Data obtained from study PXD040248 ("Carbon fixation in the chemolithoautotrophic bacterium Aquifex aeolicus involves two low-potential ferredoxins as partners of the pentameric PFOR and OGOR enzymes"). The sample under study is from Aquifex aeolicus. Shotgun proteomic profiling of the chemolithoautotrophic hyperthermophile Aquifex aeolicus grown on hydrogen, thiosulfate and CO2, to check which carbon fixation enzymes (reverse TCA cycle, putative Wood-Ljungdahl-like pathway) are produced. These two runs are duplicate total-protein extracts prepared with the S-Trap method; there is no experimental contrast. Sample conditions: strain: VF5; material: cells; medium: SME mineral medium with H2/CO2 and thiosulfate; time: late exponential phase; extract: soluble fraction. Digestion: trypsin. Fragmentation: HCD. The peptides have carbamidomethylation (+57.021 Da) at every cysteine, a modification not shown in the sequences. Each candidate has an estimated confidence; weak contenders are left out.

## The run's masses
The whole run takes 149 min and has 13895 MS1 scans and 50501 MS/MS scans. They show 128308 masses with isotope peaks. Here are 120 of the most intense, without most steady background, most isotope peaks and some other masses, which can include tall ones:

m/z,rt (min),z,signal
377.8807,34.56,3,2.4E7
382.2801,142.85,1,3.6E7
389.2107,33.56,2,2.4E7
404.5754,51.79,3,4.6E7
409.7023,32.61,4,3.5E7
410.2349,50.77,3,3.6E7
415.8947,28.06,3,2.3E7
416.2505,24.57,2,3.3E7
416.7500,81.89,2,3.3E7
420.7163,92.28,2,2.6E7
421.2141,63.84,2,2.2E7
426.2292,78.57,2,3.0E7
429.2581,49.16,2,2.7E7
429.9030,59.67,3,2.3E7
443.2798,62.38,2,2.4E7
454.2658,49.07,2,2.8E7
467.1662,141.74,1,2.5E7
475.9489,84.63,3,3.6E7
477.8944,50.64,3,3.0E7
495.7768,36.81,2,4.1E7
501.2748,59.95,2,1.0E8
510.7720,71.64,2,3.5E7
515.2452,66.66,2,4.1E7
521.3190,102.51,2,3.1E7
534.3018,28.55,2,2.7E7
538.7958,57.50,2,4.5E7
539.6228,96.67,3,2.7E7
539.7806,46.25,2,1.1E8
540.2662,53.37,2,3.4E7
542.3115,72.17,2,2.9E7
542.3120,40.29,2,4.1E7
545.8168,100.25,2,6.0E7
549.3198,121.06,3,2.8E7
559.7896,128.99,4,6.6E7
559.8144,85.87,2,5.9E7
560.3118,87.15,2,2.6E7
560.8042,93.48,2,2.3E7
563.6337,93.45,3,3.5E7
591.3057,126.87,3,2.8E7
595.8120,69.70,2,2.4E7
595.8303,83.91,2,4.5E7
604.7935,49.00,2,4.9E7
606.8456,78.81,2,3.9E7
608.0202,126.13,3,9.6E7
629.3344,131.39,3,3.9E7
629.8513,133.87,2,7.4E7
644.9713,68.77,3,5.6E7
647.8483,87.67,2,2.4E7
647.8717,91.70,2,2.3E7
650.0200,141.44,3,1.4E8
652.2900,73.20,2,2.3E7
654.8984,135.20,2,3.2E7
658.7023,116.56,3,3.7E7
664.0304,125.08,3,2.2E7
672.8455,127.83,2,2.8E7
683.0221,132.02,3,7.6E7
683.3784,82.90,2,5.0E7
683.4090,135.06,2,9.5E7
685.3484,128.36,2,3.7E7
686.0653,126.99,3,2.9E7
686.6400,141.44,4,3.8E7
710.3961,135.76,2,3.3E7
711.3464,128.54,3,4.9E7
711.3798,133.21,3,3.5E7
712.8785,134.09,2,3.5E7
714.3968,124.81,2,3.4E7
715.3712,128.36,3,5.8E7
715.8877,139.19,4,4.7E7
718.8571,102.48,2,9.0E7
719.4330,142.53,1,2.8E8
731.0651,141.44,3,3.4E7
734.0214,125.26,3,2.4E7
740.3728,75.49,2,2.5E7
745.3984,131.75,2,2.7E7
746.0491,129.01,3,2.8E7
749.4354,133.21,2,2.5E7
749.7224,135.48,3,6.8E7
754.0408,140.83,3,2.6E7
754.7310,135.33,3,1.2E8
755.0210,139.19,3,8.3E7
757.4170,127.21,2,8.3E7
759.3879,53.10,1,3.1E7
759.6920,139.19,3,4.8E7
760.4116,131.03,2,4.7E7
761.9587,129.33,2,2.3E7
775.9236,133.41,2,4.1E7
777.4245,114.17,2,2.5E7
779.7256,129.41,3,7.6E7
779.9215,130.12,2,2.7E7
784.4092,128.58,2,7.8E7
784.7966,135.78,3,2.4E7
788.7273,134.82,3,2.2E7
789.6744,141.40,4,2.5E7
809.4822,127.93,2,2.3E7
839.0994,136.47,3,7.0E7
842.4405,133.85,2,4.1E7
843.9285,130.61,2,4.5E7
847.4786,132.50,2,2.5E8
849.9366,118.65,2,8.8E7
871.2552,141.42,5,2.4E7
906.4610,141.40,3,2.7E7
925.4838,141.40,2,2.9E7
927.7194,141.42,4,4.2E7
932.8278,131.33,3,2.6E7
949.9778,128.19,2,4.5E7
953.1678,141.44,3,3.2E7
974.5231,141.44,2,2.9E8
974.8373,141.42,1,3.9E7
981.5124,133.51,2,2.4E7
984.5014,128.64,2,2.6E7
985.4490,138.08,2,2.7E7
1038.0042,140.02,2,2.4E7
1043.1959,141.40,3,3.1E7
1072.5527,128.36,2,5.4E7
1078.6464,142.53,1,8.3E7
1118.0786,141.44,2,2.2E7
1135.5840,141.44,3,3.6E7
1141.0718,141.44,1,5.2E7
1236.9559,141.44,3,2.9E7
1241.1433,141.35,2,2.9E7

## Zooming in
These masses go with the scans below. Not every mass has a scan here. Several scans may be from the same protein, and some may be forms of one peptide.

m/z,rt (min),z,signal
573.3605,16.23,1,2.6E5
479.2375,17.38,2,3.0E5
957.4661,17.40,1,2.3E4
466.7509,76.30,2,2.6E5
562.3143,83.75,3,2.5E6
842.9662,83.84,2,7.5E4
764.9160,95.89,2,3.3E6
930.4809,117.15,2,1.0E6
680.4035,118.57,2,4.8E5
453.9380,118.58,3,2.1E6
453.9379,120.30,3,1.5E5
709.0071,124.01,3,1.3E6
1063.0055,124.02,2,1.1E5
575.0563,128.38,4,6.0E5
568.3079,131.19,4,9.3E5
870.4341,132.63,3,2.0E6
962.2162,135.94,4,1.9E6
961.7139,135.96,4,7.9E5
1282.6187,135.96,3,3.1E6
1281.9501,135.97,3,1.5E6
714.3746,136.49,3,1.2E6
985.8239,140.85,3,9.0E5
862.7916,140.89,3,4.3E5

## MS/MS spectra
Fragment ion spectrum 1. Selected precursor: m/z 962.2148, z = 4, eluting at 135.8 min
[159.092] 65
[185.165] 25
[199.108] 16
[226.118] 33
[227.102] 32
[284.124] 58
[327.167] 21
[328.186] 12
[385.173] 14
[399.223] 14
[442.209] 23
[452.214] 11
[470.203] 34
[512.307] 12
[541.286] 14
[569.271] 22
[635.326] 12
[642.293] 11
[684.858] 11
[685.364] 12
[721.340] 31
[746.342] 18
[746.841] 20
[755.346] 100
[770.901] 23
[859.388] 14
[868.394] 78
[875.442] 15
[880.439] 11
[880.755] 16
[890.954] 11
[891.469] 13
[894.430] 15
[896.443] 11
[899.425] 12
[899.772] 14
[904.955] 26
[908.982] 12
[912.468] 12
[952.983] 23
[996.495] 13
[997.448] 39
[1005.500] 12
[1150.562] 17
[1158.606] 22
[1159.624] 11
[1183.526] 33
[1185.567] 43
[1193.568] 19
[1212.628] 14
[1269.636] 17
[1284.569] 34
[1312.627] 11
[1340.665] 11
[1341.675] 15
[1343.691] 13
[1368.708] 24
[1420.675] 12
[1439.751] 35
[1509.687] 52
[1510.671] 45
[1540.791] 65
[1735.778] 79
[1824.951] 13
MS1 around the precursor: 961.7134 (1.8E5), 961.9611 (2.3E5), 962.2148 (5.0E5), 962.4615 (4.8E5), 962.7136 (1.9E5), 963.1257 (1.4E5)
Peak annotations: y6 = 721.34; y7 = 868.39; y8 = 997.45; y9 = 1183.53; y10 = 1284.57; y12 = 1509.69; y12 2+ = 755.35; y14 = 1735.78; b3 = 328.19; b4 = 399.22; b5 = 512.31; b11 = 1212.63; b12 = 1269.64; b12 2+ = 635.33; b13 = 1368.71; b13 2+ = 684.86; b14 = 1439.75; b15 = 1540.79; b15 2+ = 770.90; b18 2+ = 912.47; b19 2+ = 1005.50; y12-H2O 2+ = 746.34; y12-NH3 2+ = 746.84; y14-H2O 2+ = 859.39; b19-H2O 2+ = 996.50; a2 = 185.17; int TP = 199.11; int PQ = 226.12; int PE = 227.10; int PAD = 284.12; int PQT = 327.17; int TPAD = 385.17; int PEPQ = 452.21; int PADW = 470.20; int PADWV = 569.27; imm(W) = 159.09; b13 2+ 13C = 685.36
What it could be:
#1 LVDALQTADREGVATPADWVPEPQTWEFTEENTK isolated at M+2, 99%

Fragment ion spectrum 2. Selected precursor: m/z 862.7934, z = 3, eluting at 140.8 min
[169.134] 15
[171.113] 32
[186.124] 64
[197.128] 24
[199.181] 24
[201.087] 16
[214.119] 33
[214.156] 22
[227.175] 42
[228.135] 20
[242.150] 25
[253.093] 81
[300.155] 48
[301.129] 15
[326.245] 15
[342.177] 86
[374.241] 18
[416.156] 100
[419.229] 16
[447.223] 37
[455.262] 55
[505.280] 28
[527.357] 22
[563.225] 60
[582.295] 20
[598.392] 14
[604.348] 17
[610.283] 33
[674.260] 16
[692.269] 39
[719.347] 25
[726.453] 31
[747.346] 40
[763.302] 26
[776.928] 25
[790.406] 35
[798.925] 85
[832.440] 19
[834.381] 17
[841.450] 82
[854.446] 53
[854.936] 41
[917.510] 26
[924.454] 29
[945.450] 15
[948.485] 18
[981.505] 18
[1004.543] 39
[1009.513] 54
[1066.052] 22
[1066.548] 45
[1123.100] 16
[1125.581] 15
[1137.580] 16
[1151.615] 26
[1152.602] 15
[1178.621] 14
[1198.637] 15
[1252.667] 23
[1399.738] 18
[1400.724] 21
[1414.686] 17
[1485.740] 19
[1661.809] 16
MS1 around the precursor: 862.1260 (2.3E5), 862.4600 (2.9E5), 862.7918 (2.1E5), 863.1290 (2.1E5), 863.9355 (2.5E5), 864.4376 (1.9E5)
Peak annotations: y3 = 374.24; y4 = 505.28; y5 = 604.35; y10 = 1198.64; y14 = 1661.81; y16 2+ = 924.45; y18 2+ = 1009.51; y19 2+ = 1066.05; b2 = 214.12; b3 = 342.18; b4 = 455.26; b16-NH3 2+ = 854.45; a2 = 186.12; y19 2+ 13C = 1066.55
What it could be:
#1 NVQLIGLSVDSNFSHIAWVMNIK isolated at M+1, 90%

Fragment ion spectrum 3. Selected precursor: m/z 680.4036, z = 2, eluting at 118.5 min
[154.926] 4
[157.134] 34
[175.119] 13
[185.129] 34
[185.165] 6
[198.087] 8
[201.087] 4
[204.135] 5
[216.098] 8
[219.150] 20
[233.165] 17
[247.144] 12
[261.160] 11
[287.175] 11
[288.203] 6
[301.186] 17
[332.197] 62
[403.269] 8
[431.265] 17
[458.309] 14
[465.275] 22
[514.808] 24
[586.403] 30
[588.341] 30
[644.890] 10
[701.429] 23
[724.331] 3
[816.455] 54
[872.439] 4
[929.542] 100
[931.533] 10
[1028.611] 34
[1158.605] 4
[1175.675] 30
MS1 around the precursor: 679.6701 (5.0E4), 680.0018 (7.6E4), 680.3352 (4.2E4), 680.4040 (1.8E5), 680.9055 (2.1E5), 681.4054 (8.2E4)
Peak annotations: y1 = 175.12; y2 = 288.20; y4 = 458.31; y5 = 586.40; y6 = 701.43; y7 = 816.46; y8 = 929.54; y8 2+ = 465.28; y9 = 1028.61; y9 2+ = 514.81; y10 = 1175.68; y10 2+ = 588.34; y11 2+ = 644.89; b2 = 185.13; b3 = 332.20; b4 = 431.27; a2 = 157.13; a4 = 403.27; int FV-CO = 219.15; int LF-CO = 233.17; int FV = 247.14; int LF = 261.16
What it could be:
#1 ALFVIDDKGILR, 99%

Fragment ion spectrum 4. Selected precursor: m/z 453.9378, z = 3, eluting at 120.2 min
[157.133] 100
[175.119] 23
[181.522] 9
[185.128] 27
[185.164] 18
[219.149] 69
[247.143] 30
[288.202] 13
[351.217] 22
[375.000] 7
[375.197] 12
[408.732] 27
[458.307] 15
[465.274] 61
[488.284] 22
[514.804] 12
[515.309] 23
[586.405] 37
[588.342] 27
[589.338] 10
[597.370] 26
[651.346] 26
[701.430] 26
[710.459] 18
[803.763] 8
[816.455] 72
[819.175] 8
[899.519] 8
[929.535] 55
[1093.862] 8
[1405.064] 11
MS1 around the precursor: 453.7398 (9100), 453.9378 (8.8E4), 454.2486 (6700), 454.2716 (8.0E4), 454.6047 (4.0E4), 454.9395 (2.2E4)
The same neutral mass as scan 3, at another charge, but 2 min later. Recurring here: that scan's y4, y5, y6, y7, y8, y8 2+, y9 2+ and y10 2+.
Peak annotations: y1 = 175.12; y2 = 288.20; y4 = 458.31; y5 = 586.41; y6 = 701.43; y6 2+ = 351.22; y7 = 816.46; y7 2+ = 408.73; y8 = 929.54; y8 2+ = 465.27; y9 2+ = 514.80; y10 2+ = 588.34; b2 = 185.13; a2 = 157.13; int FV-CO = 219.15; int FV = 247.14
What it could be:
#1 ALFVIDDKGILR, 99%

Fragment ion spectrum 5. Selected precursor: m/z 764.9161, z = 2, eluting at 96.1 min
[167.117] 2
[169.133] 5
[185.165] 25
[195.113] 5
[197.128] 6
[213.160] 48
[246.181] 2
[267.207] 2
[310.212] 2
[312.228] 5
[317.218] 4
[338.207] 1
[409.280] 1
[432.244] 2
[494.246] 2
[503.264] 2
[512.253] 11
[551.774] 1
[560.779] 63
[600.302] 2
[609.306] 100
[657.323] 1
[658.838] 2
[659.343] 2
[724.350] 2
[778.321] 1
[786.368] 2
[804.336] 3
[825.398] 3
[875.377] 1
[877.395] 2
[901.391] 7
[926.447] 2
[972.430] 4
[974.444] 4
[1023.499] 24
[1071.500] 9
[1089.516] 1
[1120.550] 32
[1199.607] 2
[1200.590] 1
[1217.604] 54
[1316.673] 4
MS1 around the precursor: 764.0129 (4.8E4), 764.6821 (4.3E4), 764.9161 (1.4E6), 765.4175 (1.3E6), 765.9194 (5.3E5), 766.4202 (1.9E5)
Peak annotations: y2 = 246.18; y3 = 317.22; y4 = 432.24; y6 = 724.35; y7 = 825.40; y8 = 926.45; y9 = 1023.50; y9 2+ = 512.25; y10 = 1120.55; y10 2+ = 560.78; y11 = 1217.60; y11 2+ = 609.31; y12 = 1316.67; y12 2+ = 658.84; b2 = 213.16; b3 = 312.23; b4 = 409.28; y10-H2O 2+ = 551.77; y11-H2O 2+ = 600.30; a2 = 185.17; int PP-CO = 167.12; int VP-CO = 169.13; int PP = 195.11; int VP = 197.13; int IVP = 310.21; int PPPTTY = 657.32; y12 2+ 13C = 659.34
What it could be:
#1 VIVPPPTTYEDAVK, 99%

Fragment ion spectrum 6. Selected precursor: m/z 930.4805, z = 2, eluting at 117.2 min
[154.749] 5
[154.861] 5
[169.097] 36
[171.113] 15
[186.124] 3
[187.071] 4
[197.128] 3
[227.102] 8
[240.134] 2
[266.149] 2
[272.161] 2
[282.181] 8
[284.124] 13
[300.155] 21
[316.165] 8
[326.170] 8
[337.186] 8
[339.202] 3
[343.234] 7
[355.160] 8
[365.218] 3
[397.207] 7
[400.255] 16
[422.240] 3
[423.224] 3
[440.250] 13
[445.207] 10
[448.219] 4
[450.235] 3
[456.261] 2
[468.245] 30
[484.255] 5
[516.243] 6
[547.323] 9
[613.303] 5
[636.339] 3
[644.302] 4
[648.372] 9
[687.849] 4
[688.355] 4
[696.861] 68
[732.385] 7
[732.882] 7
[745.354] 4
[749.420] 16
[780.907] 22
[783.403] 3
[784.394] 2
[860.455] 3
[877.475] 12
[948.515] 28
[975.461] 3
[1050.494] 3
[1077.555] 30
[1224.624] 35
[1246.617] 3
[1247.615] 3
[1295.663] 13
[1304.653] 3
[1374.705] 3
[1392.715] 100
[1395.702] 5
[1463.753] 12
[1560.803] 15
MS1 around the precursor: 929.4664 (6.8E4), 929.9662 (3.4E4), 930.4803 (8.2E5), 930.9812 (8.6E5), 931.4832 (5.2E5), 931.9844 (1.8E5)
Peak annotations: y3 = 343.23; y4 = 400.26; y5 = 547.32; y6 = 648.37; y7 = 749.42; y8 = 877.48; y9 = 948.52; y10 = 1077.56; y11 = 1224.62; y12 = 1295.66; y13 = 1392.72; y13 2+ = 696.86; y14 = 1463.75; y14 2+ = 732.39; y15 = 1560.80; y15 2+ = 780.91; b2 = 171.11; b3 = 300.16; b4 = 397.21; b5 = 468.25; b7 = 636.34; b8 = 783.40; y8-NH3 = 860.46; y13-H2O = 1374.71; y13-H2O 2+ = 687.85; y13-NH3 2+ = 688.36; b5-H2O = 450.24; a3 = 272.16; a5 = 440.25; int PA = 169.10; int GE = 187.07; int PV = 197.13; int EP = 227.10; int APA = 240.13; int PAP = 266.15; int GEP = 284.12; int PAF = 316.17; int PAPA = 337.19; int GEPA = 355.16; int PAFE = 445.21; int PAPAF = 484.26; int PAFEA = 516.24; int PAFEAQ = 644.30; y14 2+ 13C = 732.88
What it could be:
#1 LGEPAPAFEAQTTFGPVK, 99%

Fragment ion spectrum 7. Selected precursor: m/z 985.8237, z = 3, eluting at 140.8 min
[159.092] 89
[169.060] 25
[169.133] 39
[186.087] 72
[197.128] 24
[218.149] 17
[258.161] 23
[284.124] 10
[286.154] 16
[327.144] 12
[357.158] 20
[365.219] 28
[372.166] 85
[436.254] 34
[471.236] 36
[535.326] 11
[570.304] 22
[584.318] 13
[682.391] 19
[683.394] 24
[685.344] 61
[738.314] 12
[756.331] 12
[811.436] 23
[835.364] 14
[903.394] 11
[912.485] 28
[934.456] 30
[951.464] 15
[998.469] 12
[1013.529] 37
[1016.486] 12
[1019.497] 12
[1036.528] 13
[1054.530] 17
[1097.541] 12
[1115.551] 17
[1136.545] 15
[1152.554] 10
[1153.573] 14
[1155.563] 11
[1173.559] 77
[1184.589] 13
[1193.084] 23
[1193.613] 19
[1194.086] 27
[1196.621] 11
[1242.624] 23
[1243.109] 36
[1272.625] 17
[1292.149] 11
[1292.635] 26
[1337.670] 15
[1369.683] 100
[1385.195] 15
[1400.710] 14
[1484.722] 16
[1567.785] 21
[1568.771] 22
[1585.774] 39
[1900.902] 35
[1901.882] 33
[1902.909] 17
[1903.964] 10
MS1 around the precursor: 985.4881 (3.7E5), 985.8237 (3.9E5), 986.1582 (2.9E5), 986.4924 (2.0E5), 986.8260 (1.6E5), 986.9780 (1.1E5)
Peak annotations: y2 = 218.15; y3 = 365.22; y4 = 436.25; y5 = 535.33; y6 = 682.39; y7 = 811.44; y8 = 912.49; y9 = 1013.53; y10 = 1173.56; y11 = 1272.63; y12 = 1369.68; y12 2+ = 685.34; y17 = 1900.90; y18 2+ = 1019.50; y20 2+ = 1136.55; y21 2+ = 1193.08; y22 2+ = 1242.62; y23 2+ = 1292.15; y24 2+ = 1385.20; b2 = 186.09; b3 = 372.17; b4 = 471.24; b5 = 570.30; b6 = 683.39; b9 = 1054.53; b12 = 1337.67; b13 = 1484.72; b14 = 1585.77; y10-H2O = 1155.56; y21-NH3 2+ = 1184.59; b2-NH3 = 169.06; b9-H2O = 1036.53; b14-H2O = 1567.79; b14-NH3 = 1568.77; int PV-CO = 169.13; int PV = 197.13; int WV-CO = 258.16; int PAD = 284.12; int WV = 286.15; int PVC = 357.16; imm(W) = 159.09
What it could be:
#1 GQWVVLFSHPADFTPVCTTEFVAFAK isolated at M+1, 99%

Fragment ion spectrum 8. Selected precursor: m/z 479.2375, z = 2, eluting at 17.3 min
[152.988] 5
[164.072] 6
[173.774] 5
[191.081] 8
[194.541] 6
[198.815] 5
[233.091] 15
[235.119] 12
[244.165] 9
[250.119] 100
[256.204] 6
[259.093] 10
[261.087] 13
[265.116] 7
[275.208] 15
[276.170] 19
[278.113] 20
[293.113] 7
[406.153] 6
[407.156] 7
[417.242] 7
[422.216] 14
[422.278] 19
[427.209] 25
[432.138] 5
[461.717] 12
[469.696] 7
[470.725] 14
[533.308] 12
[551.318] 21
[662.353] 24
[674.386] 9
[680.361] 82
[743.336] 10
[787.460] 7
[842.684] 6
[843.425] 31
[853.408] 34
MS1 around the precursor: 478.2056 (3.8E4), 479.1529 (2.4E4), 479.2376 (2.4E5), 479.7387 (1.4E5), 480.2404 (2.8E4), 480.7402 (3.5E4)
Peak annotations: y2 = 275.21; y3 = 422.28; y4 = 551.32; y5 = 680.36; y6 = 843.43; y6 2+ = 422.22; b2 = 278.11; b3 = 407.16; y4-H2O = 533.31; y5-H2O = 662.35; b2-NH3 = 261.09; a2 = 250.12; parent-NH3 2+ = 470.73; int EE = 259.09; int YE-CO = 265.12; int FK = 276.17; int YE = 293.11
What it could be:
#1 NYEEFKK, 99%

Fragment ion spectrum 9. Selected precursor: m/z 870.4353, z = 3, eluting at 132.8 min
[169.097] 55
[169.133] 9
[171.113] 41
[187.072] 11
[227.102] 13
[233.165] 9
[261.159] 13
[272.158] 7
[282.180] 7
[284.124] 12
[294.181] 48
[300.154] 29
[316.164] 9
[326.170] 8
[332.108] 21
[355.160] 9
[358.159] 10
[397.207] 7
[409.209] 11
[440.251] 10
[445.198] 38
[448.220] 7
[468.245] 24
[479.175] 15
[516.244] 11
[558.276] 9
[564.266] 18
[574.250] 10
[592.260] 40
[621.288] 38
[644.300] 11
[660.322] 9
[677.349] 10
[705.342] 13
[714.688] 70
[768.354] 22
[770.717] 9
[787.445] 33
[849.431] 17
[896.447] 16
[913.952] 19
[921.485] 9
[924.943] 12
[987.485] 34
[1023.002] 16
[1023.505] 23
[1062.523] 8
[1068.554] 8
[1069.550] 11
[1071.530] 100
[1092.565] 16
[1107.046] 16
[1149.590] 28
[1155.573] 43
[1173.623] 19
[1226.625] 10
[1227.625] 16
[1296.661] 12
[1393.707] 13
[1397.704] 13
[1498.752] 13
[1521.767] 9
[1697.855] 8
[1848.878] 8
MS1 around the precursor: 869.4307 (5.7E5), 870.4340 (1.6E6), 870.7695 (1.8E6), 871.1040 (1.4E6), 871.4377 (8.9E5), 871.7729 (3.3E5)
Relative to scan 6, this peptide measures about 749.34 Da heavier. The peaks in common include scan 6's b2, b3, b4 and b5. Shifted by that mass: scan 6's y3 to 1092.57 (y9 here), y4 to 1149.59 (y10 here), y5 to 1296.66 (y11 here), y6 to 1397.70 (y12 here), y7 to 1498.75 (y13 here).
Peak annotations: y2 = 294.18; y3 = 409.21; y5 = 621.29; y6 = 768.35; y7 = 896.45; y9 = 1092.57; y10 = 1149.59; y11 = 1296.66; y12 = 1397.70; y13 = 1498.75; y15 = 1697.86; y15 2+ = 849.43; y16 2+ = 913.95; y17 2+ = 987.49; y18 2+ = 1023.00; y19 2+ = 1071.53; y20 2+ = 1107.05; y21 2+ = 1155.57; y21 3+ = 770.72; b2 = 171.11; b3 = 300.15; b4 = 397.21; b5 = 468.25; y19-H2O 2+ = 1062.52; a3 = 272.16; a5 = 440.25; int PA = 169.10; int GE = 187.07; int EP = 227.10; int GEP = 284.12; int PAF = 316.16; int GEPA = 355.16; int PAFEA = 516.24; int PAFEAQ = 644.30; y18 2+ 13C = 1023.51
What it could be:
#1 LGEPAPAFEAQTTFGPVKFPDDFK, 99%

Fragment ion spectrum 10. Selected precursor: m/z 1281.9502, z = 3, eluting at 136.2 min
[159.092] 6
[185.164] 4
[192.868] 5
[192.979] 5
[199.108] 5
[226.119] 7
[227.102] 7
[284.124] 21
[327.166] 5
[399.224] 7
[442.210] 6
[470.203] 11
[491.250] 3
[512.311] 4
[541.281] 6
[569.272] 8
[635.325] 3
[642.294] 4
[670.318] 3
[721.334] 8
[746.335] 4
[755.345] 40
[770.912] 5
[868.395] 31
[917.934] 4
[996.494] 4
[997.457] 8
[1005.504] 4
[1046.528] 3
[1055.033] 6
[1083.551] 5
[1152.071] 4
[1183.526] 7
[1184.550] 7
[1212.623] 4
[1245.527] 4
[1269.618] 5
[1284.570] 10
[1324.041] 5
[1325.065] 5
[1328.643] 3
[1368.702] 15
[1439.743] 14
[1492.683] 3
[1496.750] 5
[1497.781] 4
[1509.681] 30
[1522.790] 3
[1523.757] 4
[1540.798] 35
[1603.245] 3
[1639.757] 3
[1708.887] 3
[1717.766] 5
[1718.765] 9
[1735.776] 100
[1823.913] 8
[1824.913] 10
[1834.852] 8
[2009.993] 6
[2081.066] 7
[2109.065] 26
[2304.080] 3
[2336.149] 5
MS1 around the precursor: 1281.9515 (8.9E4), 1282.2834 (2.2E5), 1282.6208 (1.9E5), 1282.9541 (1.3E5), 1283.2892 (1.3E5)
Peak annotations: y4 = 491.25; y6 = 721.33; y7 = 868.40; y8 = 997.46; y9 = 1183.53; y10 = 1284.57; y12 = 1509.68; y12 2+ = 755.35; y14 = 1735.78; y15 = 1834.85; y15 2+ = 917.93; y19 = 2304.08; b4 = 399.22; b5 = 512.31; b11 = 1212.62; b12 2+ = 635.33; b13 = 1368.70; b14 = 1439.74; b15 = 1540.80; b15 2+ = 770.91; b17 = 1708.89; b18 = 1823.91; b19 = 2009.99; b19 2+ = 1005.50; b20 = 2109.07; b20 2+ = 1055.03; y12-NH3 = 1492.68; y12-H2O 2+ = 746.34; y14-H2O = 1717.77; y14-NH3 = 1718.77; b15-H2O = 1522.79; b15-NH3 = 1523.76; b19-H2O 2+ = 996.49; b20-NH3 2+ = 1046.53; a2 = 185.16; a20 = 2081.07; int TP = 199.11; int PQ = 226.12; int PE = 227.10; int PAD = 284.12; int PQT = 327.17; int PADW = 470.20; int PADWV = 569.27; imm(W) = 159.09; b18 13C = 1824.91
What it could be:
#1 LVDALQTADREGVATPADWVPEPQTWEFTEENTK, 99%

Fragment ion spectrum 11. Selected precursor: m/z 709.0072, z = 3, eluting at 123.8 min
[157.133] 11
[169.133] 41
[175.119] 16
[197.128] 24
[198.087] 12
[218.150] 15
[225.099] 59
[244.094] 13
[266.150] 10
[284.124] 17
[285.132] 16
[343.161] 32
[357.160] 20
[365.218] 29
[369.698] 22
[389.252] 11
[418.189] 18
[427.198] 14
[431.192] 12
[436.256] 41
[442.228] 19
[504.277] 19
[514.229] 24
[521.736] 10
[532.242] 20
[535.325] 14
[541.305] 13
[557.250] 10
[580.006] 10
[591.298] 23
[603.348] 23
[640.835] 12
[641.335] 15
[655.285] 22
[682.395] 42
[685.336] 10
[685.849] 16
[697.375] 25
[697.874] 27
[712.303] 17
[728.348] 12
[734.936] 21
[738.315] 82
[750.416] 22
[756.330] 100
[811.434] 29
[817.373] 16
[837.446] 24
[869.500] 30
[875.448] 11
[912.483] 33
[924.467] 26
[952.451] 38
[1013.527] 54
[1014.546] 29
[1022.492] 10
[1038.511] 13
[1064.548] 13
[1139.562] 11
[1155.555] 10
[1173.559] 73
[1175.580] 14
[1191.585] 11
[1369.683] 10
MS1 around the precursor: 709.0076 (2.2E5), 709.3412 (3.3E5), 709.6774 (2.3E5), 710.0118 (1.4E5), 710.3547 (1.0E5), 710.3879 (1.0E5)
Peak annotations: y2 = 218.15; y3 = 365.22; y4 = 436.26; y5 = 535.33; y6 = 682.40; y7 = 811.43; y8 = 912.48; y9 = 1013.53; y10 = 1173.56; y12 = 1369.68; y12 2+ = 685.34; b2 = 225.10; b6 = 655.29; b7 = 756.33; b8 2+ = 427.20; b9 = 952.45; y10-H2O = 1155.56; b7-H2O = 738.32; b8-H2O 2+ = 418.19; int PV-CO = 169.13; int PV = 197.13; int PAD = 284.12; int PVC = 357.16; int PADF = 431.19; int PADFT = 532.24
What it could be:
#1 SHPADFTPVCTTEFVAFAK, 99%

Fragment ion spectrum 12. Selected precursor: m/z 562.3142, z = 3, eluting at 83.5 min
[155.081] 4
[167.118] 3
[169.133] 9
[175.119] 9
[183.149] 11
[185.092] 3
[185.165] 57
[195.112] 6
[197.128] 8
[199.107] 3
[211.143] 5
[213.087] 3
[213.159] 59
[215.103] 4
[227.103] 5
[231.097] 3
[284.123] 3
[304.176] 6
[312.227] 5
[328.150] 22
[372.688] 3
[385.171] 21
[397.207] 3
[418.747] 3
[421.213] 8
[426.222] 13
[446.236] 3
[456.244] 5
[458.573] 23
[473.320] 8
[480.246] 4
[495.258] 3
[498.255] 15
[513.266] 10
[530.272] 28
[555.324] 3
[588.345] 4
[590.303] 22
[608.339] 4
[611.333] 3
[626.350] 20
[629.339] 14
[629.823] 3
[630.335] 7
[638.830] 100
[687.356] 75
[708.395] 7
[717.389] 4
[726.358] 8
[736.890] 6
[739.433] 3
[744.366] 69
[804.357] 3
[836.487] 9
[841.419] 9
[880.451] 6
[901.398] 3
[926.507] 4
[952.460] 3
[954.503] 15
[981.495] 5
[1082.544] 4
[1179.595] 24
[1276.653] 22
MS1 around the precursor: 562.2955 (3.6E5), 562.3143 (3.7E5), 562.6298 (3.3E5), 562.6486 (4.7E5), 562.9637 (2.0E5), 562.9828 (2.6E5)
Against scan 5, this peptide measures about 156.10 Da heavier. The peaks in common include scan 5's b2 and b3. Shifted by that mass: that scan's y3 to 473.32 (y4 here), y4 to 588.35 (y5 here), y6 to 880.45 (y7 here), y7 to 981.50 (y8 here), y8 to 1082.54 (y9 here).
Peak annotations: y1 = 175.12; y4 = 473.32; y5 = 588.35; y6 = 717.39; y7 = 880.45; y8 = 981.50; y9 = 1082.54; y10 = 1179.60; y10 2+ = 590.30; y11 = 1276.65; y11 2+ = 638.83; y12 2+ = 687.36; y12 3+ = 458.57; y13 2+ = 736.89; b2 = 213.16; b3 = 312.23; y11-H2O 2+ = 629.82; a2 = 185.17; int PP-CO = 167.12; int VP-CO = 169.13; int PP = 195.11; int VP = 197.13; int PT = 199.11; int PPTT = 397.21
What it could be:
#1 VIVPPPTTYEDAVKR, 99%

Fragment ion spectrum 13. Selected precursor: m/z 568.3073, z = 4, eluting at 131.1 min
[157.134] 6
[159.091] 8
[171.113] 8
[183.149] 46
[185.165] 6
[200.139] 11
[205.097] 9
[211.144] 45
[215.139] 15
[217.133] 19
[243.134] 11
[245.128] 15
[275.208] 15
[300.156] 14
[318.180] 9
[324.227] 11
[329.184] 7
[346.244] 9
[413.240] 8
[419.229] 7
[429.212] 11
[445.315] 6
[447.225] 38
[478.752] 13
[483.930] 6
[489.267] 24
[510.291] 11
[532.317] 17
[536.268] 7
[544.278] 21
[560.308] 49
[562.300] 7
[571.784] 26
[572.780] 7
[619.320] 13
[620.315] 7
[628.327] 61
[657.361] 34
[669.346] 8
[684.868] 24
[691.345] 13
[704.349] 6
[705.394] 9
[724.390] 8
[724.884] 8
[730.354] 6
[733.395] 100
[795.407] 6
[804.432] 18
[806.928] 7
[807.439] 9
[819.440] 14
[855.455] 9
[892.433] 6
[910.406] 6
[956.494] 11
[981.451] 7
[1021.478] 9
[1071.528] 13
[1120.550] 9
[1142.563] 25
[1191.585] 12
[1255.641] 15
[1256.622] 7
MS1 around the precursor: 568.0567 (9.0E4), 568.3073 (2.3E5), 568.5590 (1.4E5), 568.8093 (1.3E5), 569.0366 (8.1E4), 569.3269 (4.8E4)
Peak annotations: y2 = 275.21; y3 = 346.24; y4 = 445.32; y6 = 705.39; y7 = 819.44; y8 = 956.49; y8 2+ = 478.75; y9 = 1071.53; y9 2+ = 536.27; y10 = 1142.56; y10 2+ = 571.78; y11 = 1255.64; y11 2+ = 628.33; y12 2+ = 684.87; y13 2+ = 733.40; y13 3+ = 489.27; y14 2+ = 806.93; y15 2+ = 855.46; b2 = 205.10; b3 = 318.18; b4 = 447.23; b5 = 560.31; b6 = 657.36; b7 = 804.43; y11-H2O 2+ = 619.32; y13-H2O 2+ = 724.39; y13-NH3 2+ = 724.88; b4-H2O = 429.21; a4 = 419.23; a5 = 532.32; int GI = 171.11; int IP-CO = 183.15; int AK = 200.14; int IP = 211.14; int IE-CO = 215.14; int PF-CO = 217.13; int IE = 243.13; int PF = 245.13; int GIE = 300.16; int PII = 324.23; int GIEI = 413.24; int PIIAD = 510.29
What it could be:
#1 FGIEIPFPIIADHNMEVAKK isolated at M+1, 99%

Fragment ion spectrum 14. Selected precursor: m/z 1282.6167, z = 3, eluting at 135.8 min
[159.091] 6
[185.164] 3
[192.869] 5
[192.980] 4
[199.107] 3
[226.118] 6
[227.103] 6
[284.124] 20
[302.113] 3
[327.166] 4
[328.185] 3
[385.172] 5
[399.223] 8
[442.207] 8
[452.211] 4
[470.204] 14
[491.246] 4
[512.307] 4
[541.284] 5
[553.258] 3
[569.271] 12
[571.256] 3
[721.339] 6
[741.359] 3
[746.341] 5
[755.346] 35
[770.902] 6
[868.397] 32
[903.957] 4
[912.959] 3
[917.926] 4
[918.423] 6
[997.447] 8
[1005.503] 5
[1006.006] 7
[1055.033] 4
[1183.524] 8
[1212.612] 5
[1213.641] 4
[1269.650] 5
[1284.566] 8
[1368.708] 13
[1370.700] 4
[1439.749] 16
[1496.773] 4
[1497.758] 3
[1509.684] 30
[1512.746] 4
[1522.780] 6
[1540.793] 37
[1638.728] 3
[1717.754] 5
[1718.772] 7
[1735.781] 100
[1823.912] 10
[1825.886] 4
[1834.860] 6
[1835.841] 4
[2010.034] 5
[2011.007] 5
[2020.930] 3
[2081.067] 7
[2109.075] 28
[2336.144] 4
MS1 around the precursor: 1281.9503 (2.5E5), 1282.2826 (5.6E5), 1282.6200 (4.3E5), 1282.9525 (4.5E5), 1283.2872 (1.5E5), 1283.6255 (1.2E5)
Peak annotations: y4 = 491.25; y6 = 721.34; y7 = 868.40; y8 = 997.45; y9 = 1183.52; y10 = 1284.57; y12 = 1509.68; y12 2+ = 755.35; y13 = 1638.73; y14 = 1735.78; y15 = 1834.86; y15 2+ = 917.93; y16 = 2020.93; b3 = 328.19; b4 = 399.22; b5 = 512.31; b11 = 1212.61; b12 = 1269.65; b13 = 1368.71; b14 = 1439.75; b15 = 1540.79; b15 2+ = 770.90; b18 = 1823.91; b19 2+ = 1005.50; b20 = 2109.08; b20 2+ = 1055.03; y12-H2O 2+ = 746.34; y14-H2O = 1717.75; b15-H2O = 1522.78; a2 = 185.16; a20 = 2081.07; int TP = 199.11; int PQ = 226.12; int PE = 227.10; int PAD = 284.12; int DW = 302.11; int PQT = 327.17; int TPAD = 385.17; int PEPQ = 452.21; int PADW = 470.20; int PEPQT = 553.26; int PADWV = 569.27; imm(W) = 159.09; y15 2+ 13C = 918.42; b19 2+ 13C = 1006.01
What it could be:
#1 LVDALQTADREGVATPADWVPEPQTWEFTEENTK isolated at M+2, 99%

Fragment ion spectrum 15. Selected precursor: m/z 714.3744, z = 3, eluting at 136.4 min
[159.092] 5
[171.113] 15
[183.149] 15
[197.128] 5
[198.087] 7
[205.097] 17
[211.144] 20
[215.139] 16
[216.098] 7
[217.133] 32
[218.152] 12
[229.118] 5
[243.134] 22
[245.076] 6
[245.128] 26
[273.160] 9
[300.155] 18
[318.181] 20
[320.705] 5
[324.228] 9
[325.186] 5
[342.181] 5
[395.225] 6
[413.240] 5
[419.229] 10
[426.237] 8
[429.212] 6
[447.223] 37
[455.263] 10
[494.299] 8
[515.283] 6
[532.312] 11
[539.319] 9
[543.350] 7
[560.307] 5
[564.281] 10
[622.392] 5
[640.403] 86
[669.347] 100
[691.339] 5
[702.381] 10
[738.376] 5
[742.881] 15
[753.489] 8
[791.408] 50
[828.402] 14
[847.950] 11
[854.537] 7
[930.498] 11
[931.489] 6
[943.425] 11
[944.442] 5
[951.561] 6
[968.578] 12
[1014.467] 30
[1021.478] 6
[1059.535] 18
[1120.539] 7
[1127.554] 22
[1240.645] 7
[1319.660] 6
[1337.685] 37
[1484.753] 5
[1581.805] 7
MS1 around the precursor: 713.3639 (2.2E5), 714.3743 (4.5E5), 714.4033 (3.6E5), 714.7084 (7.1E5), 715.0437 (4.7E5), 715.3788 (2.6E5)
Peak annotations: y2 = 218.15; y6 = 691.34; y7 = 828.40; y8 = 943.43; y9 = 1014.47; y10 = 1127.55; y10 2+ = 564.28; y11 = 1240.65; y12 = 1337.69; y12 2+ = 669.35; y13 = 1484.75; y13 2+ = 742.88; y14 = 1581.81; y14 2+ = 791.41; y15 2+ = 847.95; b2 = 205.10; b3 = 318.18; b4 = 447.22; b5 = 560.31; b4-H2O = 429.21; a4 = 419.23; a5 = 532.31; int GI = 171.11; int IP-CO = 183.15; int IP = 211.14; int IE-CO = 215.14; int PF-CO = 217.13; int EV = 229.12; int IE = 243.13; int PF = 245.13; int GIE = 300.16; int PII = 324.23; int PFP = 342.18; int GIEI = 413.24; int IPFP = 455.26
What it could be:
#1 FGIEIPFPIIADHNMEVAK, 99%
Another precursor seems to contribute: TPGAVIYLDEINTLPPSLVK, charge 3, m/z 714.07; its peaks: b5 = 426.24; b6 = 539.32; y5 = 543.35; y6 = 640.40; b7 = 702.38; y7 = 753.49; y8 = 854.54; b9 = 930.50; y9 = 968.58; b10 = 1059.54

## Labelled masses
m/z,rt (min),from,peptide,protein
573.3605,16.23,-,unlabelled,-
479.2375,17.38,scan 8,NYEEFKK,aq_858
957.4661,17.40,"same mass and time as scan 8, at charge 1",NYEEFKK,aq_858
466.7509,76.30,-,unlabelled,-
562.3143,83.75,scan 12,VIVPPPTTYEDAVKR,aq_858
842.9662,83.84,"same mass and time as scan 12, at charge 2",VIVPPPTTYEDAVKR,aq_858
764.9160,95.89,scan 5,VIVPPPTTYEDAVK,aq_858
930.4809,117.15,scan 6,LGEPAPAFEAQTTFGPVK,aq_858
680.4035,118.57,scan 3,ALFVIDDKGILR,aq_858
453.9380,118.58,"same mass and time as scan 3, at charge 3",ALFVIDDKGILR,aq_858
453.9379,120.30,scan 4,ALFVIDDKGILR,aq_858
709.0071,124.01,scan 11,SHPADFTPVCTTEFVAFAK,aq_858
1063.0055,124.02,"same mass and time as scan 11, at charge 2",SHPADFTPVCTTEFVAFAK,aq_858
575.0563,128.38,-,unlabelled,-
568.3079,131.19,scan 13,FGIEIPFPIIADHNMEVAKK isolated at M+1,aq_858
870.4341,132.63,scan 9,LGEPAPAFEAQTTFGPVKFPDDFK,aq_858
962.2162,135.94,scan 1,LVDALQTADREGVATPADWVPEPQTWEFTEENTK isolated at M+2,aq_858
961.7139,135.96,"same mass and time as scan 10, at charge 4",LVDALQTADREGVATPADWVPEPQTWEFTEENTK,aq_858
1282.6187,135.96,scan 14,LVDALQTADREGVATPADWVPEPQTWEFTEENTK isolated at M+2,aq_858
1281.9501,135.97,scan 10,LVDALQTADREGVATPADWVPEPQTWEFTEENTK,aq_858
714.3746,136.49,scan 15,FGIEIPFPIIADHNMEVAK,aq_858
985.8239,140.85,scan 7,GQWVVLFSHPADFTPVCTTEFVAFAK isolated at M+1,aq_858
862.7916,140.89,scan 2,NVQLIGLSVDSNFSHIAWVMNIK isolated at M+1,aq_858

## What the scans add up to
- Scans 1, 2, 3, 4, 5, 6, 7, 8, 9, 10, 11, 12, 13, 14 and 15: 12 peptides of Peroxiredoxin (aq_858, O67024). These scans cover residues 9-65, 67-89, 92-111, 127-138 and 157-205 of its 222 residues.